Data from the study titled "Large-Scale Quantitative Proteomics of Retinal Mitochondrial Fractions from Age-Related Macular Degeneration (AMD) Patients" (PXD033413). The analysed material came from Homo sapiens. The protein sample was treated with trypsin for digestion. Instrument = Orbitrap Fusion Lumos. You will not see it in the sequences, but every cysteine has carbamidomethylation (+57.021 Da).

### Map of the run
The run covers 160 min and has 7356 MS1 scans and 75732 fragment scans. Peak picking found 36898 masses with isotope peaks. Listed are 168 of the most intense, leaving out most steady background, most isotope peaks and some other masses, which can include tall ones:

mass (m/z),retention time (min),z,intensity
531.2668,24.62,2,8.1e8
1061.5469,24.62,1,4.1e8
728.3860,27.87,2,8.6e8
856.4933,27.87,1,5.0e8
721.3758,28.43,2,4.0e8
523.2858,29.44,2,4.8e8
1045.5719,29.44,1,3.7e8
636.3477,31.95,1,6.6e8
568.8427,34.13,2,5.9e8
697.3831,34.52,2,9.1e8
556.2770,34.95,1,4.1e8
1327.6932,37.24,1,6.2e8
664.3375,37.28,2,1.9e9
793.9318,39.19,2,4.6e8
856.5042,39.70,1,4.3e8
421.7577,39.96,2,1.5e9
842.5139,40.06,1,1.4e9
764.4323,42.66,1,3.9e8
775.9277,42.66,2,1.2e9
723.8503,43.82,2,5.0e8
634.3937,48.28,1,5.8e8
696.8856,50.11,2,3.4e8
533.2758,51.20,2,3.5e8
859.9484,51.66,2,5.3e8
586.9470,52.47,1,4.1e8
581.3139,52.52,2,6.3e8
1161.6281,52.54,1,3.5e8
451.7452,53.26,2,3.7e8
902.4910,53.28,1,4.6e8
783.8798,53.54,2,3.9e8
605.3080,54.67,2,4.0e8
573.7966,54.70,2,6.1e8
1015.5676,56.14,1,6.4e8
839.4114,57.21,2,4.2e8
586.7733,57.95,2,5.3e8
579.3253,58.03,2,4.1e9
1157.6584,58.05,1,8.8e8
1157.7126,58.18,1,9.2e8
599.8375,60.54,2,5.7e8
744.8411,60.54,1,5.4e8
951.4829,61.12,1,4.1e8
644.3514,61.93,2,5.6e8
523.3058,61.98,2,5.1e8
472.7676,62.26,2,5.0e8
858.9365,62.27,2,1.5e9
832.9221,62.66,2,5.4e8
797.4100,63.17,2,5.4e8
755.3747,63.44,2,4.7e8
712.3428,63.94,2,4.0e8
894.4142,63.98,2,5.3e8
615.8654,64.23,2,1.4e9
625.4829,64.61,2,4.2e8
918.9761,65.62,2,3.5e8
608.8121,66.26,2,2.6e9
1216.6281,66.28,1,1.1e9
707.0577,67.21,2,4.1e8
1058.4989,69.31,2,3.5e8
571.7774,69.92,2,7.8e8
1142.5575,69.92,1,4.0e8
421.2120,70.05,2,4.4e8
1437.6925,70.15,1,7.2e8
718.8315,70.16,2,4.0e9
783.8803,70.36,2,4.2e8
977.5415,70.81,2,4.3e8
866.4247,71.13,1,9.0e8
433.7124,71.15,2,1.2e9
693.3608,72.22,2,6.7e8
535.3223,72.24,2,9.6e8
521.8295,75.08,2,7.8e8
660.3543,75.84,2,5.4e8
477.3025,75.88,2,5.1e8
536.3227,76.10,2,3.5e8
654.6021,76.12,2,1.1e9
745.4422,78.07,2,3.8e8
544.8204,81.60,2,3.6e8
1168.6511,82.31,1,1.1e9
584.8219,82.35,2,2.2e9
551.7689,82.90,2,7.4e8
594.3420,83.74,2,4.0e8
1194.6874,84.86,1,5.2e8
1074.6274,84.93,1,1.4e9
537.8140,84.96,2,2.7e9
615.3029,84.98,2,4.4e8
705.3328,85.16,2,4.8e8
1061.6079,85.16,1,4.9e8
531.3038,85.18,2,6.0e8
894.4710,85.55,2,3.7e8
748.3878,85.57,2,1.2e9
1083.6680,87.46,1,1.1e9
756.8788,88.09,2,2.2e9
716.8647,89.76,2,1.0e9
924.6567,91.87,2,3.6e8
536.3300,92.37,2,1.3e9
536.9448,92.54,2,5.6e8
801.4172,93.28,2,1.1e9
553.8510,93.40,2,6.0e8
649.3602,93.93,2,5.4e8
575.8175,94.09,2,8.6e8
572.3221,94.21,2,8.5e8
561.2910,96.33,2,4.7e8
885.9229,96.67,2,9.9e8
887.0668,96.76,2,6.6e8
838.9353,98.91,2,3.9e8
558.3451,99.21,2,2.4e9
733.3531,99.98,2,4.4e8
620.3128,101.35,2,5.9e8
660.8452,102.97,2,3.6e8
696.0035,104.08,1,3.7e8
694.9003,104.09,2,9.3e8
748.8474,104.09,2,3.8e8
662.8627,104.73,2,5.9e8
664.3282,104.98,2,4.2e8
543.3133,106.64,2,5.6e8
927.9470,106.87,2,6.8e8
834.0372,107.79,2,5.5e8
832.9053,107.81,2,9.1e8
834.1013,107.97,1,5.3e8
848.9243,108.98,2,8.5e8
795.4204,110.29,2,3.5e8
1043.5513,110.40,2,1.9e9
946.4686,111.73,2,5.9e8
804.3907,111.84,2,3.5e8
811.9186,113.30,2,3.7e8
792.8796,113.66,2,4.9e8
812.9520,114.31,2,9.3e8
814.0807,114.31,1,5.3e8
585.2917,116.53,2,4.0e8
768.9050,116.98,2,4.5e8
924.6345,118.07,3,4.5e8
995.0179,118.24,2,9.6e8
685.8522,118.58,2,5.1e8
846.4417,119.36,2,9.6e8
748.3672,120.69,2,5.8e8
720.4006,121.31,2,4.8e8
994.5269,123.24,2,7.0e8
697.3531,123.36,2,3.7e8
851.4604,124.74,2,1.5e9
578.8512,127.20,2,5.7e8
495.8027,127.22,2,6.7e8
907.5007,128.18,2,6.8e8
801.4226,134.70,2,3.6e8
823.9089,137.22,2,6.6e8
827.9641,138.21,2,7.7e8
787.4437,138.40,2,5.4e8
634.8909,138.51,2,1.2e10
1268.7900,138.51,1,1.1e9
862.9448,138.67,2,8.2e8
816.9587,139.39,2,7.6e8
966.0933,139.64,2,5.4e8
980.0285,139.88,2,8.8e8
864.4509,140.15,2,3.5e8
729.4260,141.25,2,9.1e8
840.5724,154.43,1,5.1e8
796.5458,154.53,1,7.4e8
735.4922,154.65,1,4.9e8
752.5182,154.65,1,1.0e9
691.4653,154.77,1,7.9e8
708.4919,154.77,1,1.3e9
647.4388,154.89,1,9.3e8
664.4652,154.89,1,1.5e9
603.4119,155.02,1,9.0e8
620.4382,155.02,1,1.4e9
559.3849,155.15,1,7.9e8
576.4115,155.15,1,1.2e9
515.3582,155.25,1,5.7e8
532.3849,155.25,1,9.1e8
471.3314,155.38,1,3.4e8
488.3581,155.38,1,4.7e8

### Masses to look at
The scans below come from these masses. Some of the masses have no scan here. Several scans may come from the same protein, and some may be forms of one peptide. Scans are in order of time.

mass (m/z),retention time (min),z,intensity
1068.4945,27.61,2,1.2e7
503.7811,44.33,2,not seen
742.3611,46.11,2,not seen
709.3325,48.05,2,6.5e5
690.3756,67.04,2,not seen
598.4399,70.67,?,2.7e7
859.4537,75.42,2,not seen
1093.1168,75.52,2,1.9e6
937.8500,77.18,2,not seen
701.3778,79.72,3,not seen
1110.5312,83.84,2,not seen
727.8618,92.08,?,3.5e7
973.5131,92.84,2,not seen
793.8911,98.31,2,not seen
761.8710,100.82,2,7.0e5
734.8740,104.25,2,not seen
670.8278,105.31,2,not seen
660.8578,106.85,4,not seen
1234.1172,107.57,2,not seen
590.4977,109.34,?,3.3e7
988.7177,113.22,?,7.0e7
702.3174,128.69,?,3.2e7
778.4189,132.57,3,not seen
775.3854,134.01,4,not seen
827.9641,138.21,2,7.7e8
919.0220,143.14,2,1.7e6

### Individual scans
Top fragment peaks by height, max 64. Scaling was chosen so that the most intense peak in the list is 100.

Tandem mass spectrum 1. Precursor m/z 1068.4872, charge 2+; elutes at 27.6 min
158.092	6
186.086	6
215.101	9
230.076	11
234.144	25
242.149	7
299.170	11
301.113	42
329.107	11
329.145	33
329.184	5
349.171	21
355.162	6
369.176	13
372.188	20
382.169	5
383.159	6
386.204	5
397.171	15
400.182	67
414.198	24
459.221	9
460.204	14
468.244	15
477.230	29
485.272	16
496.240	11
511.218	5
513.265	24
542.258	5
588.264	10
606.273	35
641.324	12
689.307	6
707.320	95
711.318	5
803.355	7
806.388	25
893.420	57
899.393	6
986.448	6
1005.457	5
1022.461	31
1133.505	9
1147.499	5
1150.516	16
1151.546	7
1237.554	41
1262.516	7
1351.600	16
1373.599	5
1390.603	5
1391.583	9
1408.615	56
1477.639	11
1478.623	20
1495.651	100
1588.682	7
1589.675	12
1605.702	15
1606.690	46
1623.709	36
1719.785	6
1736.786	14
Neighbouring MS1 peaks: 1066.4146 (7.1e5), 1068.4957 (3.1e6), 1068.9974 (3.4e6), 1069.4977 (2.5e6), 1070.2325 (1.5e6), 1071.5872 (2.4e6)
Marked peaks:
| m/z | ion |
|---|---|
| 234.14 | y2 |
| 349.17 | y3 |
| 477.23 | y4 |
| 606.27 | y5 |
| 707.32 | y6 |
| 806.39 | y7 |
| 893.42 | y8 |
| 1022.46 | y9 |
| 1150.52 | y10 |
| 1237.55 | y11 |
| 1351.60 | y12 |
| 1408.62 | y13 |
| 1495.65 | y14 |
| 1623.71 | y15 |
| 1736.79 | y16 |
| 215.10 | b2 |
| 329.15 | b3 |
| 400.18 | b4 |
| 513.27 | b5 |
| 641.32 | b6 |
| 986.45 | b10 |
| 459.22 | y4-H2O |
| 460.20 | y4-NH3 |
| 588.26 | y5-H2O |
| 689.31 | y6-H2O |
| 1390.60 | y13-H2O |
| 1391.58 | y13-NH3 |
| 1477.64 | y14-H2O |
| 1478.62 | y14-NH3 |
| 1605.70 | y15-H2O |
| 1606.69 | y15-NH3 |
| 803.36 | y15-H2O^2 |
| 382.17 | b4-H2O |
| 383.16 | b4-NH3 |
| 496.24 | b5-NH3 |
| 372.19 | a4 |
| 485.27 | a5 |
| 158.09 | internal NA-CO |
| 186.09 | internal NA |
| 230.08 | internal DN |
| 242.15 | internal LQ |
| 299.17 | internal NAL |
| 301.11 | internal DNA |
| 329.18 | internal LQS |
| 386.20 | internal LQSG |
| 414.20 | internal DNAL |
Proposed sequence: VDNALQSGNSQESVTEQDSK (99%)
Source protein: Immunoglobulin kappa constant (IGKC, P01834) (or a close relative)

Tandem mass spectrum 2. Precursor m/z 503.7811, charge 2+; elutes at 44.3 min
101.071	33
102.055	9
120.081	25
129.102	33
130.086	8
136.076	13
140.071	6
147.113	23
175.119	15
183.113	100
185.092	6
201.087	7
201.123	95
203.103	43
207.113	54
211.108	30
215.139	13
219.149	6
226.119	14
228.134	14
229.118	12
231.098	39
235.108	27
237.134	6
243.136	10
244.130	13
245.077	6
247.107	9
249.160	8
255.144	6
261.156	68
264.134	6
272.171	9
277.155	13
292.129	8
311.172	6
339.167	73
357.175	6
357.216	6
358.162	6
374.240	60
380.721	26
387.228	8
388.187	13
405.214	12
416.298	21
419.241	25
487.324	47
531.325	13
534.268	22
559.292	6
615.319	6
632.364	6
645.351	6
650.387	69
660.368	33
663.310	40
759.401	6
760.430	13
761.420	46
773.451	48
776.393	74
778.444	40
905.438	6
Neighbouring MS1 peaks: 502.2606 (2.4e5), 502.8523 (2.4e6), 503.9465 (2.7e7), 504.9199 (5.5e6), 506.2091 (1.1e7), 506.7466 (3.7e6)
Marked peaks:
| m/z | ion |
|---|---|
| 147.11 | y1 |
| 261.16 | y2 |
| 374.24 | y3 |
| 487.32 | y4 |
| 650.39 | y5 |
| 778.44 | y6 |
| 229.12 | b2 |
| 357.18 | b3 |
| 129.10 | y1-H2O |
| 130.09 | y1-NH3 |
| 244.13 | y2-NH3 |
| 357.22 | y3-NH3 |
| 761.42 | y6-NH3 |
| 211.11 | b2-H2O |
| 339.17 | b3-H2O |
| 615.32 | b5-H2O |
| 102.06 | a1 |
| 201.12 | a2 |
| 228.13 | internal VQ |
| 249.16 | internal YL-CO |
| 264.13 | internal QY-CO |
| 277.16 | internal YL |
| 292.13 | internal QY |
| 405.21 | internal QYL |
| 101.07 | imm(Q) |
| 136.08 | imm(Y) |
Proposed sequence: EVQYLLNK (99%)
Source protein: Hypoxia up-regulated protein 1 (HYOU1, Q9Y4L1)
Another precursor seems to contribute: SFLEDIRK (2+, m/z 504.28): b2 235.11, y3 416.30, y4 531.33, y5 660.37, y6 773.45

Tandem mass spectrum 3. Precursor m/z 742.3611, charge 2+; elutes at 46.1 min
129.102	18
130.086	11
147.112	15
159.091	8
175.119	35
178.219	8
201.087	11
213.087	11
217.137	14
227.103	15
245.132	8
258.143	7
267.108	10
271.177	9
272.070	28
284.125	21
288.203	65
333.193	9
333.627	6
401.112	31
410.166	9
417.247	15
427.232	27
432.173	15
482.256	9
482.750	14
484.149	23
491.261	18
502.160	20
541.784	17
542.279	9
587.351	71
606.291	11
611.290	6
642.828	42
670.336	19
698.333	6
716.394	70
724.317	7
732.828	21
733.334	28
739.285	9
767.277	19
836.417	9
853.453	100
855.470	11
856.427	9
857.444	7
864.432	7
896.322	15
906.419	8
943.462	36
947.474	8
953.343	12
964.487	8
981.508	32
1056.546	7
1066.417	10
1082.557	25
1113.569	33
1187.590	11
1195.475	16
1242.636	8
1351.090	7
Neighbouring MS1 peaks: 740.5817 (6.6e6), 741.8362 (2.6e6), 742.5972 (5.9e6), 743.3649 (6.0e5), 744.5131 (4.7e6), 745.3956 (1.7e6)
Marked peaks:
| m/z | ion |
|---|---|
| 147.11 | y1 |
| 333.19 | y2 |
| 491.26 | y4 |
| 606.29 | y5 |
| 856.43 | y7 |
| 943.46 | y8 |
| 1056.55 | y9 |
| 1113.57 | y10 |
| 670.34 | y12^2 |
| 129.10 | y1-H2O |
| 130.09 | y1-NH3 |
| 410.17 | b5-H2O |
| 159.09 | imm(W) |
Proposed sequence: SGPEGLSIHDGTWK (99%)
Source protein: Saccharopine dehydrogenase-like oxidoreductase (SCCPDH, Q8NBX0)

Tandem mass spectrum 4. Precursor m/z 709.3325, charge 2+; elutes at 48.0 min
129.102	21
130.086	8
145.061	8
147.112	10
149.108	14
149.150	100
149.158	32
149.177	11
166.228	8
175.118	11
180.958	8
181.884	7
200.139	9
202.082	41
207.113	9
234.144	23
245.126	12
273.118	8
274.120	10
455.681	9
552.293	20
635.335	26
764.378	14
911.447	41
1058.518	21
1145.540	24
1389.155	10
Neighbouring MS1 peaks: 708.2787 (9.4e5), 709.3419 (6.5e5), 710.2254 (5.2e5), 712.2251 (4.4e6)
Marked peaks:
| m/z | ion |
|---|---|
| 147.11 | y1 |
| 234.14 | y2 |
| 635.34 | y6 |
| 764.38 | y7 |
| 911.45 | y8 |
| 1058.52 | y9 |
| 1145.54 | y10 |
| 145.06 | b2 |
| 202.08 | b3 |
| 273.12 | b4 |
| 129.10 | y1-H2O |
| 130.09 | y1-NH3 |
| 245.13 | a4 |
Proposed sequence: SGGASFFESQSVSK (99%)
Source protein: Bridge-like lipid transfer protein family member 1 (BLTP1, Q2LD37)

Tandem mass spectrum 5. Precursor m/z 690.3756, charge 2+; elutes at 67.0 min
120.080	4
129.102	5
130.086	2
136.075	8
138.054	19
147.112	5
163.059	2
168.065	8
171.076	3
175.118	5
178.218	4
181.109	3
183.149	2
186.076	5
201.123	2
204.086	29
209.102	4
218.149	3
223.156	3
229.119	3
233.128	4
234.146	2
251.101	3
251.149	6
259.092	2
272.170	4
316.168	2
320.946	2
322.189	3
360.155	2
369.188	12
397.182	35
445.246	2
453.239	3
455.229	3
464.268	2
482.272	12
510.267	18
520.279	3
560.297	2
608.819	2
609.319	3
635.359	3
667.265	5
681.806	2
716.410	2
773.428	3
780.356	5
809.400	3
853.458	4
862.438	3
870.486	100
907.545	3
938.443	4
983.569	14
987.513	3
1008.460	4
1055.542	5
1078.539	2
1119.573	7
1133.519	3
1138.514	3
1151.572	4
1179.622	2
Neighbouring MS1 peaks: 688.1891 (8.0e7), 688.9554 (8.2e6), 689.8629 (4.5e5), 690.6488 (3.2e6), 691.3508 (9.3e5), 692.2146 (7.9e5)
Marked peaks:
| m/z | ion |
|---|---|
| 175.12 | y1 |
| 716.41 | y6 |
| 773.43 | y7 |
| 870.49 | y8 |
| 983.57 | y9 |
| 397.18 | b4 |
| 510.27 | b5 |
| 853.46 | y8-NH3 |
| 171.08 | b2-H2O |
| 369.19 | a4 |
| 482.27 | a5 |
| 181.11 | internal AH-CO |
| 201.12 | internal LS |
| 209.10 | internal AH |
| 223.16 | internal HL-CO |
| 251.15 | internal HL |
| 322.19 | internal AHL |
| 445.25 | internal LLSM |
Proposed sequence: STAHLPGPLLSMR (90%)
Source protein: Rho guanine nucleotide exchange factor 10-like protein (ARHGEF10L, Q9HCE6)

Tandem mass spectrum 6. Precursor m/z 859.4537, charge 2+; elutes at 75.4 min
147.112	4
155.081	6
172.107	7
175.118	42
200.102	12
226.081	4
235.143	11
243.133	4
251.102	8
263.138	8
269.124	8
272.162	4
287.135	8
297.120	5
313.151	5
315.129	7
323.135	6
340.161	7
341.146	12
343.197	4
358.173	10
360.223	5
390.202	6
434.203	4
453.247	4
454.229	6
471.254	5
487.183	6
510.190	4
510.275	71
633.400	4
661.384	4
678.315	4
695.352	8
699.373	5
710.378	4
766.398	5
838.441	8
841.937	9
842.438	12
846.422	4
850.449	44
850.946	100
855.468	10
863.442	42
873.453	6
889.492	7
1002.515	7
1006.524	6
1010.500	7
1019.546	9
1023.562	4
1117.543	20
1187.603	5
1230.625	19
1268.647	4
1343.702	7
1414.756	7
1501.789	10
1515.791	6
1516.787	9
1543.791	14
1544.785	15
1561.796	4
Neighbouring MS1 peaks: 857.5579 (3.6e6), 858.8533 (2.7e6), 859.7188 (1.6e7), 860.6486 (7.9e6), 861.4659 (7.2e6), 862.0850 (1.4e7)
Marked peaks:
| m/z | ion |
|---|---|
| 175.12 | y1 |
| 695.35 | y5 |
| 766.40 | y6 |
| 863.44 | y7 |
| 1019.55 | y8 |
| 510.28 | y8^2 |
| 200.10 | b2 |
| 287.14 | b3 |
| 358.17 | b4 |
| 471.25 | b5 |
| 699.37 | b7 |
| 855.47 | b8 |
| 1023.56 | b10 |
| 1414.76 | b13 |
| 1543.79 | b14 |
| 434.20 | y3-NH3 |
| 678.32 | y5-NH3 |
| 846.42 | y7-NH3 |
| 1002.52 | y8-NH3 |
| 1117.54 | y9-NH3 |
| 1230.63 | y10-NH3 |
| 1343.70 | y11-NH3 |
| 1501.79 | y13-NH3 |
| 269.12 | b3-H2O |
| 340.16 | b4-H2O |
| 341.15 | b4-NH3 |
| 453.25 | b5-H2O |
| 454.23 | b5-NH3 |
| 838.44 | b8-NH3 |
| 1006.52 | b10-NH3 |
| 172.11 | a2 |
| 1515.79 | a14 |
| 850.45 | parent-H2O^2 |
| 850.95 | parent-NH3^2 |
| 272.16 | internal SAL |
| 343.20 | internal ASAL |
| 1516.79 | a14 13C |
| 1544.79 | b14 13C |
Proposed sequence: QASALIDRPAPFFER (99%)
Source protein: Band 4.1-like protein 1 (EPB41L1, Q9H4G0)

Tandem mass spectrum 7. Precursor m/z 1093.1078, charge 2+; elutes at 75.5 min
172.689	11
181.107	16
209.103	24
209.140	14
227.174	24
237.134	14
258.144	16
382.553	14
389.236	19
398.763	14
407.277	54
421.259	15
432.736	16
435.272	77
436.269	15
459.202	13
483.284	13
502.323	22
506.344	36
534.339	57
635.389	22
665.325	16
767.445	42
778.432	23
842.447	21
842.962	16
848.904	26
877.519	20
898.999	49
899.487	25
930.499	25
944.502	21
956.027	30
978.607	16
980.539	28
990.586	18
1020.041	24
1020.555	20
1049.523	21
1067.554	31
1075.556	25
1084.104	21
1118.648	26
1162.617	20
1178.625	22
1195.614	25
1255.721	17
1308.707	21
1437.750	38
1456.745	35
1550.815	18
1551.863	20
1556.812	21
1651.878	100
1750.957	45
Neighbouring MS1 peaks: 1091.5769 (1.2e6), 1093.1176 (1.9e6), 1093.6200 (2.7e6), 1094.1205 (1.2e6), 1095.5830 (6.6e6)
Marked peaks:
| m/z | ion |
|---|---|
| 389.24 | y3 |
| 502.32 | y4 |
| 767.45 | y6 |
| 930.50 | y7 |
| 1067.55 | y8 |
| 1195.61 | y9 |
| 1308.71 | y10 |
| 1437.75 | y11 |
| 1550.82 | y12 |
| 1651.88 | y13 |
| 1750.96 | y14 |
| 944.50 | y15^2 |
| 227.17 | b2 |
| 435.27 | b4 |
| 534.34 | b5 |
| 635.39 | b6 |
| 877.52 | b8 |
| 990.59 | b9 |
| 1118.65 | b10 |
| 1255.72 | b11 |
| 778.43 | b13^2 |
| 842.45 | b14^2 |
| 899.00 | b15^2 |
| 1020.04 | b17^2 |
| 258.14 | y2-H2O |
| 407.28 | a4 |
| 506.34 | a5 |
| 1084.10 | parent-H2O^2 |
| 181.11 | internal AH-CO |
| 209.10 | internal AH |
| 209.14 | internal HV-CO |
| 237.13 | internal HV |
Proposed sequence: LLAHVTLELQHYHQLLEK (99%)
Source protein: Methionine--tRNA ligase, cytoplasmic (MARS1, P56192)

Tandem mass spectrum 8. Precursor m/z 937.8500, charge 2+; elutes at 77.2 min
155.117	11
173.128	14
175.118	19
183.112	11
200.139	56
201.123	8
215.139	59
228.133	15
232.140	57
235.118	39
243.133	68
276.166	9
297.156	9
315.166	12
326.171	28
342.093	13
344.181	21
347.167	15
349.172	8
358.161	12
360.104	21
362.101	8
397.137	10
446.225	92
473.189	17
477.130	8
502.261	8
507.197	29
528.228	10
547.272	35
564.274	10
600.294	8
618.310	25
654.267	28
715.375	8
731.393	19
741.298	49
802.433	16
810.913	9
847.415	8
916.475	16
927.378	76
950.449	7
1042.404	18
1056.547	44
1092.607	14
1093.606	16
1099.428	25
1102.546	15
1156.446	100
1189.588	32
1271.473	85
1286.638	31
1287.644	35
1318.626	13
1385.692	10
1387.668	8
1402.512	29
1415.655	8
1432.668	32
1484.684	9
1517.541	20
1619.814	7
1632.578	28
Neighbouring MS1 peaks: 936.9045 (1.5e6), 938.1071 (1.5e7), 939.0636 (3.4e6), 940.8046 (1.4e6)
Marked peaks:
| m/z | ion |
|---|---|
| 175.12 | y1 |
| 232.14 | y2 |
| 347.17 | y3 |
| 507.20 | y4 |
| 654.27 | y5 |
| 741.30 | y6 |
| 927.38 | y7 |
| 1042.40 | y8 |
| 1099.43 | y9 |
| 1156.45 | y10 |
| 1271.47 | y11 |
| 1402.51 | y12 |
| 1517.54 | y13 |
| 1632.58 | y14 |
| 243.13 | b2 |
| 358.16 | b3 |
| 473.19 | b4 |
| 215.14 | a2 |
| 342.09 | internal EDD-H2O |
| 360.10 | internal EDD |
| 362.10 | internal DDM |
| 477.13 | internal DDMD |
Proposed sequence: IEDDMDGGDWSFCDGR (99%)
Source protein: Integrin alpha-6 (ITGA6, P23229)
Another precursor seems to contribute: IETVNESWNALATPSDK (2+, m/z 937.96): b3 344.18, y3 349.17, y4 446.23, y5 547.27, y6 618.31, y7 731.39, y8 802.43, y9 916.48, y10 1102.55, y11 1189.59, y12 1318.63, y13 1432.67

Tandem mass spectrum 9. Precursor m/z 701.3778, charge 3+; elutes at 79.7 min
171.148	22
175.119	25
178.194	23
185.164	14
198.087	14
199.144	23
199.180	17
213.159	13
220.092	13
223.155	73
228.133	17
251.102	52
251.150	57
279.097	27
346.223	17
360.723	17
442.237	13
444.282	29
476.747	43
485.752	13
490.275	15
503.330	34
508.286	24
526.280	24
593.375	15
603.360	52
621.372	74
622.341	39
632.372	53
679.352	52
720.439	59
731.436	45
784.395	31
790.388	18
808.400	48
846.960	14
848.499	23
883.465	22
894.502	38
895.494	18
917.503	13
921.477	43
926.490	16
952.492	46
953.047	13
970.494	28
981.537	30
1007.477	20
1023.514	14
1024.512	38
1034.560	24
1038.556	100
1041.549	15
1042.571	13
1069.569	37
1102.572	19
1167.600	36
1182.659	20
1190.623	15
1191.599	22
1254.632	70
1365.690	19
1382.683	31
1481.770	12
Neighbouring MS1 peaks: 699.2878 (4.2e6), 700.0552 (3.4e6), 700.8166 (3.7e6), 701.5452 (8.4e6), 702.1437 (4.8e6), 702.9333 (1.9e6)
Marked peaks:
| m/z | ion |
|---|---|
| 175.12 | y1 |
| 503.33 | y4 |
| 632.37 | y5 |
| 731.44 | y6 |
| 894.50 | y7 |
| 981.54 | y8 |
| 1038.56 | y9 |
| 1167.60 | y10 |
| 1254.63 | y11 |
| 1382.68 | y12 |
| 1481.77 | y13 |
| 926.49 | y17^2 |
| 251.15 | b2 |
| 508.29 | b5 |
| 621.37 | b6 |
| 720.44 | b7 |
| 360.72 | b7^2 |
| 848.50 | b8 |
| 346.22 | b3-H2O |
| 490.28 | b5-H2O |
| 603.36 | b6-H2O |
| 1190.62 | b12-H2O |
| 1191.60 | b12-NH3 |
| 223.16 | a2 |
| 593.38 | a6 |
| 185.16 | internal IV-CO |
| 213.16 | internal IV |
| 228.13 | internal VQ |
| 251.10 | internal SY |
Proposed sequence: HILGSIVQSEGSYVESLKR (99%)
Source protein: Rho guanine nucleotide exchange factor 10-like protein (ARHGEF10L, Q9HCE6)
Another precursor seems to contribute: NSDRTPLVSVLLEGPPHSGK (3+, m/z 701.71): y7 679.35, b7 784.40, b8 883.47, y9 921.48, b9 970.49, y10 1034.56, b10 1069.57

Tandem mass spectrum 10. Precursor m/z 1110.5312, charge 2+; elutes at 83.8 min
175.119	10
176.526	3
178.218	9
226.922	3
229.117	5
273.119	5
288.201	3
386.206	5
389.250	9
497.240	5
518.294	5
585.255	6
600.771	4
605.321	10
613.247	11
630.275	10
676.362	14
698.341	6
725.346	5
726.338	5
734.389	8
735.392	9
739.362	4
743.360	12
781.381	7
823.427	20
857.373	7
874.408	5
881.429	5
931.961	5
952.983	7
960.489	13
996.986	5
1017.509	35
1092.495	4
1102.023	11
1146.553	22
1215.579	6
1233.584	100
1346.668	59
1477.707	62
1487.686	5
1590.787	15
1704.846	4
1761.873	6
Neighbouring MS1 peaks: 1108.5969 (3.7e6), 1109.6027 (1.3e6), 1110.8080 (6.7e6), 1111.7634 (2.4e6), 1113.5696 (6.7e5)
Marked peaks:
| m/z | ion |
|---|---|
| 175.12 | y1 |
| 288.20 | y2 |
| 389.25 | y3 |
| 518.29 | y4 |
| 605.32 | y5 |
| 676.36 | y6 |
| 823.43 | y7 |
| 960.49 | y8 |
| 1017.51 | y9 |
| 1146.55 | y10 |
| 1233.58 | y11 |
| 1346.67 | y12 |
| 1477.71 | y13 |
| 739.36 | y13^2 |
| 1590.79 | y14 |
| 1704.85 | y15 |
| 1761.87 | y16 |
| 881.43 | y16^2 |
| 931.96 | y17^2 |
| 229.12 | b2 |
| 630.28 | b6 |
| 743.36 | b7 |
| 874.41 | b8 |
| 1215.58 | y11-H2O |
| 613.25 | b6-NH3 |
| 725.35 | b7-H2O |
| 726.34 | b7-NH3 |
| 857.37 | b8-NH3 |
| 1102.02 | parent-NH3^2 |
| 273.12 | internal TGN |
| 386.21 | internal TGNL |
Proposed sequence: LDETGNLMISEGHFASETIR (99%)
Source protein: Spectrin alpha chain, non-erythrocytic 1 (SPTAN1, Q13813)

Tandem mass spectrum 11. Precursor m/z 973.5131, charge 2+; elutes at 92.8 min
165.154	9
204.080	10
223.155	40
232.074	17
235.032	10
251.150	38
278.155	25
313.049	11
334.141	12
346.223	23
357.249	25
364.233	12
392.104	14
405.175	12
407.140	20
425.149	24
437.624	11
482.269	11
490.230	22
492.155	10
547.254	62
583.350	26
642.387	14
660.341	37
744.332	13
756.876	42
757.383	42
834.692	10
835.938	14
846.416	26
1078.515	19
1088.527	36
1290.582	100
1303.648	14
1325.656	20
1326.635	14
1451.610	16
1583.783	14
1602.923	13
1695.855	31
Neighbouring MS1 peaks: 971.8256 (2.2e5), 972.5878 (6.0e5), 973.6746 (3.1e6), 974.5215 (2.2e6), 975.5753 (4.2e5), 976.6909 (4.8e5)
Marked peaks:
| m/z | ion |
|---|---|
| 1325.66 | y12 |
| 1695.86 | y16 |
| 251.15 | b2 |
| 364.23 | b3 |
| 346.22 | b3-H2O |
| 223.16 | a2 |
Proposed sequence: HILGSIVQSEGSYVESLK (60%) or something else (40%)
Source protein: Rho guanine nucleotide exchange factor 10-like protein (ARHGEF10L, Q9HCE6), if the peptide is right
Another precursor seems to contribute: YTCACPDTMWLGPDMK (2+, m/z 973.40): y2 278.16, b3 425.15, y4 490.23, y5 547.25, y6 660.34, y7 846.42, y11 1290.58

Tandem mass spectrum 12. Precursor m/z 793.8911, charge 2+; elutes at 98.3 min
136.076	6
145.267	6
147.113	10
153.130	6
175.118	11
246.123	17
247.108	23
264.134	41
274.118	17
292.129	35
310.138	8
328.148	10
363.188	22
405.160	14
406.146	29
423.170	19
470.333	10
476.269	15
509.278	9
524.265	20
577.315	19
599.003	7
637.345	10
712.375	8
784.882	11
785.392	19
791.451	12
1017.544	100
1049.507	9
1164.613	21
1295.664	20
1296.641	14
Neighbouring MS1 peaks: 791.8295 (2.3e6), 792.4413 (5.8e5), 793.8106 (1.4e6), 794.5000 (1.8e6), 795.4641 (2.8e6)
Marked peaks:
| m/z | ion |
|---|---|
| 147.11 | y1 |
| 363.19 | y3 |
| 476.27 | y4 |
| 577.32 | y5 |
| 791.45 | y7 |
| 1017.54 | y9 |
| 509.28 | y9^2 |
| 1164.61 | y10 |
| 1295.66 | y11 |
| 292.13 | b2 |
| 423.17 | b3 |
| 274.12 | b2-H2O |
| 405.16 | b3-H2O |
| 406.15 | b3-NH3 |
| 264.13 | a2 |
| 784.88 | parent-H2O^2 |
| 310.14 | internal PET-H2O |
| 328.15 | internal PET |
| 136.08 | imm(Y) |
Proposed sequence: QYMFPETLTISEK (99%)
Source protein: Alpha-1,6-mannosyl-glycoprotein 2-beta-N-acetylglucosaminyltransferase (MGAT2, Q10469)

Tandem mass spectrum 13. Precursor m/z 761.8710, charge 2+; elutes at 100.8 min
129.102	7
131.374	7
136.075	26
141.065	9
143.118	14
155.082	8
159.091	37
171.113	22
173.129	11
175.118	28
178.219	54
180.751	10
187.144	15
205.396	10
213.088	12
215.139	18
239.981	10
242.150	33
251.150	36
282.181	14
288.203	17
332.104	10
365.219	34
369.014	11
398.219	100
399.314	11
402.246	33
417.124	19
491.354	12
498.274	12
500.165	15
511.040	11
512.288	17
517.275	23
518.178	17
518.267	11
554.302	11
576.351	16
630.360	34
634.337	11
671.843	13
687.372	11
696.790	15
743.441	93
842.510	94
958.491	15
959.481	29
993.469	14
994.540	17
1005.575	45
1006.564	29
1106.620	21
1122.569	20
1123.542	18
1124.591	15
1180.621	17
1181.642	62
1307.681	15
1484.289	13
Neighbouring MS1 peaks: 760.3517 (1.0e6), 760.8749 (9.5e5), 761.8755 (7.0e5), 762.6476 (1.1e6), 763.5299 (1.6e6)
Marked peaks:
| m/z | ion |
|---|---|
| 175.12 | y1 |
| 288.20 | y2 |
| 402.25 | y3 |
| 517.28 | y4 |
| 630.36 | y5 |
| 743.44 | y6 |
| 842.51 | y7 |
| 1005.58 | y8 |
| 1106.62 | y9 |
| 417.12 | b4 |
| 518.18 | b5 |
| 500.17 | b5-H2O |
| 136.08 | imm(Y) |
Proposed sequence: ADDDTYVILDNLR (99%)
Source protein: Glycoprotein-N-acetylgalactosamine 3-beta-galactosyltransferase 1 (C1GALT1, Q9NS00)

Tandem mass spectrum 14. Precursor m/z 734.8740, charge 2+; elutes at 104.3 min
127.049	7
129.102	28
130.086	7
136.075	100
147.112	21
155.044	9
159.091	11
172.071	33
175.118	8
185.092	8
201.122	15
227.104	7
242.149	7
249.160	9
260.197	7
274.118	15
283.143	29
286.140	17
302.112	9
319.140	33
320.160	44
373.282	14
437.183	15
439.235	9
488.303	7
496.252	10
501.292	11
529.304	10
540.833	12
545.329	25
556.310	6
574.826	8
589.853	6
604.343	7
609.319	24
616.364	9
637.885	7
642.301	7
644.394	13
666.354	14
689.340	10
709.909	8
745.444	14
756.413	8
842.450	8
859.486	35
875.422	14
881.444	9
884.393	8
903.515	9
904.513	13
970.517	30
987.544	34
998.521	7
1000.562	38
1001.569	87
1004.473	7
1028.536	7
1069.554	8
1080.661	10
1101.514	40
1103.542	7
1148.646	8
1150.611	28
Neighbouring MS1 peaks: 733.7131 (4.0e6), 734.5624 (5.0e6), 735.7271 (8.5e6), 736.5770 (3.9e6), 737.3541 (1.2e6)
Marked peaks:
| m/z | ion |
|---|---|
| 147.11 | y1 |
| 260.20 | y2 |
| 373.28 | y3 |
| 488.30 | y4 |
| 545.33 | y5 |
| 644.39 | y6 |
| 745.44 | y7 |
| 859.49 | y8 |
| 987.54 | y9 |
| 1150.61 | y10 |
| 172.07 | b2 |
| 319.14 | b3 |
| 129.10 | y1-H2O |
| 130.09 | y1-NH3 |
| 970.52 | y9-NH3 |
| 155.04 | b2-NH3 |
| 302.11 | b3-NH3 |
| 286.14 | internal GDL |
| 136.08 | imm(Y) |
Proposed sequence: GNFYQNTVGDLLK (99%)
Source protein: 2-5A-dependent ribonuclease (RNASEL, Q05823)
Another precursor seems to contribute: VGYFPSSLGEAIVK (2+, m/z 733.90): b3 320.16, y6 616.36, y9 903.52, y10 1000.56

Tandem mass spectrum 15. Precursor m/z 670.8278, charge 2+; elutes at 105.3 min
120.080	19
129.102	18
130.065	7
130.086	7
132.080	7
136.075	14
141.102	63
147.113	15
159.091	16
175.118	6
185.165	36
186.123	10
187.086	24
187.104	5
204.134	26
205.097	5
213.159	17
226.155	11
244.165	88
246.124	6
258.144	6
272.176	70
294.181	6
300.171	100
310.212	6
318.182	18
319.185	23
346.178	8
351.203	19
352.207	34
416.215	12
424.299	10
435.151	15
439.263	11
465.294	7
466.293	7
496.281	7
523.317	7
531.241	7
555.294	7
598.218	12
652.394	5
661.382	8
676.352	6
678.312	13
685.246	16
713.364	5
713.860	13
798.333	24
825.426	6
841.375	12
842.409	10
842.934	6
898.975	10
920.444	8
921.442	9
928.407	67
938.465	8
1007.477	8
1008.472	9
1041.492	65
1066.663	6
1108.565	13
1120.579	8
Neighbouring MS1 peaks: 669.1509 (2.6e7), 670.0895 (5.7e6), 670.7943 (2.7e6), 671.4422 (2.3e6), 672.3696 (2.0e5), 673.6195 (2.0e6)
Marked peaks:
| m/z | ion |
|---|---|
| 147.11 | y1 |
| 244.17 | y2 |
| 416.22 | y4 |
| 531.24 | y5 |
| 678.31 | y6 |
| 841.38 | y7 |
| 928.41 | y8 |
| 1041.49 | y9 |
| 300.17 | b2 |
| 129.10 | y1-H2O |
| 130.09 | y1-NH3 |
| 226.16 | y2-H2O |
| 272.18 | a2 |
| 435.15 | internal FDGD |
| 120.08 | imm(F) |
| 136.08 | imm(Y) |
| 159.09 | imm(W) |
Proposed sequence: LWISYFDGDPK (99%)
Source protein: Alanine--tRNA ligase, mitochondrial (AARS2, Q5JTZ9)

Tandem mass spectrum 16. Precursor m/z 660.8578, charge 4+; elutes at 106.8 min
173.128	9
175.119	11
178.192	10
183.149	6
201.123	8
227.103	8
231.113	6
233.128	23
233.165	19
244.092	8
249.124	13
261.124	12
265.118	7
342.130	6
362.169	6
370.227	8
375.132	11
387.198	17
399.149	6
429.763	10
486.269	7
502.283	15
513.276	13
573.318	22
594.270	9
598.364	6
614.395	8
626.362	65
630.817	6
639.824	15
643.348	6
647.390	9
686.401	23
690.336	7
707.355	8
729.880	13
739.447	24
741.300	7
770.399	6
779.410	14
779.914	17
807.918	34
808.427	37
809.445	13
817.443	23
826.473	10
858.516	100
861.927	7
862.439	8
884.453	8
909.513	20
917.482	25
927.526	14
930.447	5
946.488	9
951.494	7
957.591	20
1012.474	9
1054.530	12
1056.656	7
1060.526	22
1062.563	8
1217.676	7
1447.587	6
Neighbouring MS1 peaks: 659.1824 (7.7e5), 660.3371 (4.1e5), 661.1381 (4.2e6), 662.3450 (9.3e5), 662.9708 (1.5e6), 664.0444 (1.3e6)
Marked peaks:
| m/z | ion |
|---|---|
| 614.40 | y5 |
| 858.52 | y7 |
| 429.76 | y7^2 |
| 957.59 | y8 |
| 1056.66 | y9 |
| 779.41 | y13^2 |
| 807.92 | y14^2 |
| 951.49 | y17^2 |
| 513.28 | b5 |
| 626.36 | b6 |
| 739.45 | b7 |
| 370.23 | b7^2 |
| 826.47 | b8 |
| 927.53 | b9 |
| 770.40 | y13-H2O^2 |
| 809.45 | b8-NH3 |
| 909.51 | b9-H2O |
| 598.36 | a6 |
| 173.13 | internal IS-CO |
| 201.12 | internal IS |
| 227.10 | internal PE |
| 342.13 | internal PED |
| 375.13 | internal DCV |
| 399.15 | internal GPED |
| 779.91 | y13^2 13C |
Proposed sequence: GRAEVLISTVGPEDCVVPFLTRPK (90%)
Source protein: Methionine--tRNA ligase, cytoplasmic (MARS1, P56192)

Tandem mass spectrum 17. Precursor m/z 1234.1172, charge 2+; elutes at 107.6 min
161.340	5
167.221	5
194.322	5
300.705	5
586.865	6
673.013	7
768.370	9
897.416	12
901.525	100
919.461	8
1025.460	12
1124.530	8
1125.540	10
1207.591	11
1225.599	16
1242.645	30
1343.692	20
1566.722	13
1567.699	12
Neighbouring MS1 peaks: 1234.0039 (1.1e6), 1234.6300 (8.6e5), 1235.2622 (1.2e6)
Marked peaks:
| m/z | ion |
|---|---|
| 901.53 | y8 |
| 1242.65 | y11 |
| 1343.69 | y12 |
| 768.37 | b7 |
| 897.42 | b8 |
| 1025.46 | b9 |
| 1124.53 | b10 |
| 1225.60 | b11 |
| 1566.72 | b14 |
| 1207.59 | b11-H2O |
| 1125.54 | b10 13C |
Proposed sequence: GLTMLDHEQVTPEDPGAQFLIR (90%)
Source protein: SUMO-activating enzyme subunit 1 (SAE1, Q9UBE0)

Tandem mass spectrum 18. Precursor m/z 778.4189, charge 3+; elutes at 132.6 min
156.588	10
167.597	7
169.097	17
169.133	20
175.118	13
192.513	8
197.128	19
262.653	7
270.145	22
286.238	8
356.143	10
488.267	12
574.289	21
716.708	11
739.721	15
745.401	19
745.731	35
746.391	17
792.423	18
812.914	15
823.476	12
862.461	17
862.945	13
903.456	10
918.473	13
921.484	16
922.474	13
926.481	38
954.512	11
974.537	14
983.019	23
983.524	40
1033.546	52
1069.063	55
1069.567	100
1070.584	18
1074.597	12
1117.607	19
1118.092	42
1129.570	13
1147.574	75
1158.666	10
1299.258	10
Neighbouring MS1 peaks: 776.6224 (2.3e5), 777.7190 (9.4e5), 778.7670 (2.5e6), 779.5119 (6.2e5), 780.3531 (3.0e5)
Marked peaks: none
Proposed sequence: no reliable match

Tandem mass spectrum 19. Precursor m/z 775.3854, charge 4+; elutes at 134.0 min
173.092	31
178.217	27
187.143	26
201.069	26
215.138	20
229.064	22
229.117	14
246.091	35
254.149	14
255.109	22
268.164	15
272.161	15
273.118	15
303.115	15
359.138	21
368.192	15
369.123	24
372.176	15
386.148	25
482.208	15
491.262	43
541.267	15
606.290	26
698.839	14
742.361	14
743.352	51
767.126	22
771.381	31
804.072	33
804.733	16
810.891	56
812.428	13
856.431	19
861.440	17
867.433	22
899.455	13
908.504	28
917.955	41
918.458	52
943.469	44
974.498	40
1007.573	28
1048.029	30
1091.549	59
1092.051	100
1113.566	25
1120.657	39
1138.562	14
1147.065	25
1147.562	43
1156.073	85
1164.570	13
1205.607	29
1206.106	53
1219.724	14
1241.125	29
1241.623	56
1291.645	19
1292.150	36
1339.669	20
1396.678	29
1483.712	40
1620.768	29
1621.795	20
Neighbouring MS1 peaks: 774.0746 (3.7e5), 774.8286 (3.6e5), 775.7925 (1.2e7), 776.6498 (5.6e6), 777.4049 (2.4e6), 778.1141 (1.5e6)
Relative to scan 3, the neutral mass is about 1614.80 Da heavier. Shared peaks include that scan's y4, y5, y7, y8 and y10.
Marked peaks:
| m/z | ion |
|---|---|
| 491.26 | y4 |
| 606.29 | y5 |
| 743.35 | y6 |
| 372.18 | y6^2 |
| 856.43 | y7 |
| 943.47 | y8 |
| 1113.57 | y10 |
| 1339.67 | y12 |
| 1396.68 | y13 |
| 698.84 | y13^2 |
| 1483.71 | y14 |
| 742.36 | y14^2 |
| 1620.77 | y15 |
| 810.89 | y15^2 |
| 867.43 | y16^2 |
| 917.96 | y17^2 |
| 974.50 | y18^2 |
| 1048.03 | y19^2 |
| 1091.55 | y20^2 |
| 1156.07 | y21^2 |
| 1205.61 | y22^2 |
| 804.07 | y22^3 |
| 1241.13 | y23^2 |
| 1291.65 | y24^2 |
| 861.44 | y24^3 |
| 246.09 | b2 |
| 303.12 | b3 |
| 1147.07 | y21-H2O^2 |
| 1147.56 | y21-NH3^2 |
| 229.06 | b2-NH3 |
| 386.15 | b4-H2O |
| 173.09 | internal TA |
| 187.14 | internal TL-CO |
| 215.14 | internal TL |
| 229.12 | internal VE |
| 254.15 | internal GTL-H2O |
| 255.11 | internal NGT-H2O |
| 272.16 | internal GTL |
| 273.12 | internal NGT |
| 918.46 | y17^2 13C |
| 1092.05 | y20^2 13C |
| 1206.11 | y22^2 13C |
| 1241.62 | y23^2 13C |
| 1292.15 | y24^2 13C |
Proposed sequence: MNGTLTAVESFLTIHSGPEGLSIHDGTWK (99%)
Source protein: Saccharopine dehydrogenase-like oxidoreductase (SCCPDH, Q8NBX0)

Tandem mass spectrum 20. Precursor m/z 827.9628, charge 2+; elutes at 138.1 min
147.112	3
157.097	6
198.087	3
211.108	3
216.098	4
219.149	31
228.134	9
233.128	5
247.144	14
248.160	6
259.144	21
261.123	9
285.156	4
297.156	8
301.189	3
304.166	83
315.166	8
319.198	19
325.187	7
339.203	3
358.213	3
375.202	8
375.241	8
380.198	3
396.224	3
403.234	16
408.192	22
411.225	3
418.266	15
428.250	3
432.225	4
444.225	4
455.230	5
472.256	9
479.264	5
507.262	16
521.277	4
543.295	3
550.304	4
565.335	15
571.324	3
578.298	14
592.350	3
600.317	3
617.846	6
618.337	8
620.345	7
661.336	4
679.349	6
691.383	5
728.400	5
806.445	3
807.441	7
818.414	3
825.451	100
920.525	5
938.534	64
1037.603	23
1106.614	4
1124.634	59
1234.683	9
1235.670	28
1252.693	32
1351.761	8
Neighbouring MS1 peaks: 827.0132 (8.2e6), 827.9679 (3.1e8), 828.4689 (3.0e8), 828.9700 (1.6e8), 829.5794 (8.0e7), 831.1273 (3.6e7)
Marked peaks:
| m/z | ion |
|---|---|
| 147.11 | y1 |
| 248.16 | y2 |
| 319.20 | y3 |
| 418.27 | y4 |
| 565.34 | y5 |
| 728.40 | y6 |
| 825.45 | y7 |
| 938.53 | y8 |
| 1037.60 | y9 |
| 1124.63 | y10 |
| 1252.69 | y11 |
| 1351.76 | y12 |
| 157.10 | b2 |
| 304.17 | b3 |
| 403.23 | b4 |
| 301.19 | y3-H2O |
| 807.44 | y7-H2O |
| 920.53 | y8-H2O |
| 1234.68 | y11-H2O |
| 1235.67 | y11-NH3 |
| 617.85 | y11-H2O^2 |
| 618.34 | y11-NH3^2 |
| 600.32 | b6-H2O |
| 375.24 | a4 |
| 198.09 | internal QS-H2O |
| 216.10 | internal QS |
| 219.15 | internal VF-CO |
| 228.13 | internal VQ |
| 233.13 | internal PY-CO |
| 247.14 | internal VF |
| 261.12 | internal PY |
| 297.16 | internal VQS-H2O |
| 315.17 | internal VQS |
| 375.20 | internal FVQ |
| 408.19 | internal PYF |
| 428.25 | internal QSVL |
| 507.26 | internal PYFV |
| 521.28 | internal LPYF |
| 578.30 | internal PYFVA |
| 679.35 | internal PYFVAT |
Proposed sequence: GVFVQSVLPYFVATK (99%)
Source protein: Very-long-chain 3-oxoacyl-CoA reductase (HSD17B12, Q53GQ0)

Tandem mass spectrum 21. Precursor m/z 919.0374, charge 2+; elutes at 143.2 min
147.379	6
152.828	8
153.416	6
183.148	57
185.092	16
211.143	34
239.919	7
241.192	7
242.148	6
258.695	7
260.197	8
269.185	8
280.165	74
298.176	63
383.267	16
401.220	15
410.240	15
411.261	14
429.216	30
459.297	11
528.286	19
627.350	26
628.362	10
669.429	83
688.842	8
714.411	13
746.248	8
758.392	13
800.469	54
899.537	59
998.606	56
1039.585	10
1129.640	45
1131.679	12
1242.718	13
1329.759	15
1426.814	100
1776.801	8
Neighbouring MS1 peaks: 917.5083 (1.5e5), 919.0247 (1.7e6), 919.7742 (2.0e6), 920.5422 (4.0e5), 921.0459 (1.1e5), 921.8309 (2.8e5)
Marked peaks:
| m/z | ion |
|---|---|
| 260.20 | y2 |
| 669.43 | y6 |
| 800.47 | y7 |
| 899.54 | y8 |
| 998.61 | y9 |
| 1129.64 | y10 |
| 1242.72 | y11 |
| 1329.76 | y12 |
| 1426.81 | y13 |
| 298.18 | b3 |
| 411.26 | b4 |
| 280.17 | b3-H2O |
| 383.27 | a4 |
| 183.15 | internal PL-CO |
| 185.09 | internal SP |
| 211.14 | internal PL |
| 242.15 | internal QI |
| 410.24 | internal PLAQ |
| 429.22 | internal PSLM |
| 528.29 | internal PSLMV |
| 627.35 | internal PSLMVV |
Proposed sequence: LSPLPSLMVVMPLAQIK (98%)
Source protein: BCAS3 microtubule associated cell migration factor (BCAS3, Q9H6U6)

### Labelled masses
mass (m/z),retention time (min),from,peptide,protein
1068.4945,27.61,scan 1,VDNALQSGNSQESVTEQDSK,IGKC (or a close relative)
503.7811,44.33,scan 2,EVQYLLNK,HYOU1
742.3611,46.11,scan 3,SGPEGLSIHDGTWK,SCCPDH
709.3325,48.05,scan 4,SGGASFFESQSVSK,BLTP1
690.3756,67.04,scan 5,STAHLPGPLLSMR,ARHGEF10L
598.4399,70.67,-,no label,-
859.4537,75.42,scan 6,QASALIDRPAPFFER,EPB41L1
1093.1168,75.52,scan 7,LLAHVTLELQHYHQLLEK,MARS1
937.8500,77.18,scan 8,IEDDMDGGDWSFCDGR,ITGA6
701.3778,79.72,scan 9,HILGSIVQSEGSYVESLKR,ARHGEF10L
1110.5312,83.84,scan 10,LDETGNLMISEGHFASETIR,SPTAN1
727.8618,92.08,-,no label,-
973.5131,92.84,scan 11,HILGSIVQSEGSYVESLK (uncertain),"ARHGEF10L, if the peptide is right"
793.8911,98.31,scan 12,QYMFPETLTISEK,MGAT2
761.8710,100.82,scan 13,ADDDTYVILDNLR,C1GALT1
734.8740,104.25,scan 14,GNFYQNTVGDLLK,RNASEL
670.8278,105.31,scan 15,LWISYFDGDPK,AARS2
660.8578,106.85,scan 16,GRAEVLISTVGPEDCVVPFLTRPK,MARS1
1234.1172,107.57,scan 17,GLTMLDHEQVTPEDPGAQFLIR,SAE1
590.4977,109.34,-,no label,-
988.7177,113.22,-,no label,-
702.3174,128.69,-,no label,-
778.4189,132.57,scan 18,no label,-
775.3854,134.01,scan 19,MNGTLTAVESFLTIHSGPEGLSIHDGTWK,SCCPDH
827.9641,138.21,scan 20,GVFVQSVLPYFVATK,HSD17B12
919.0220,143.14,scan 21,LSPLPSLMVVMPLAQIK,BCAS3

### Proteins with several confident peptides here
- Scans 3 and 19: 2 peptides of Saccharopine dehydrogenase-like oxidoreductase (SCCPDH, Q8NBX0). These scans cover residues 170-198 of its 429 residues.
- Scans 5 and 9: 2 peptides of Rho guanine nucleotide exchange factor 10-like protein (ARHGEF10L, Q9HCE6). These scans cover residues 319-337 and 1179-1191 of its 1279 residues. Scan 11 may belong here too.
- Scans 7 and 16: 2 peptides of Methionine--tRNA ligase, cytoplasmic (MARS1, P56192). These scans cover residues 24-47 and 681-698 of its 900 residues.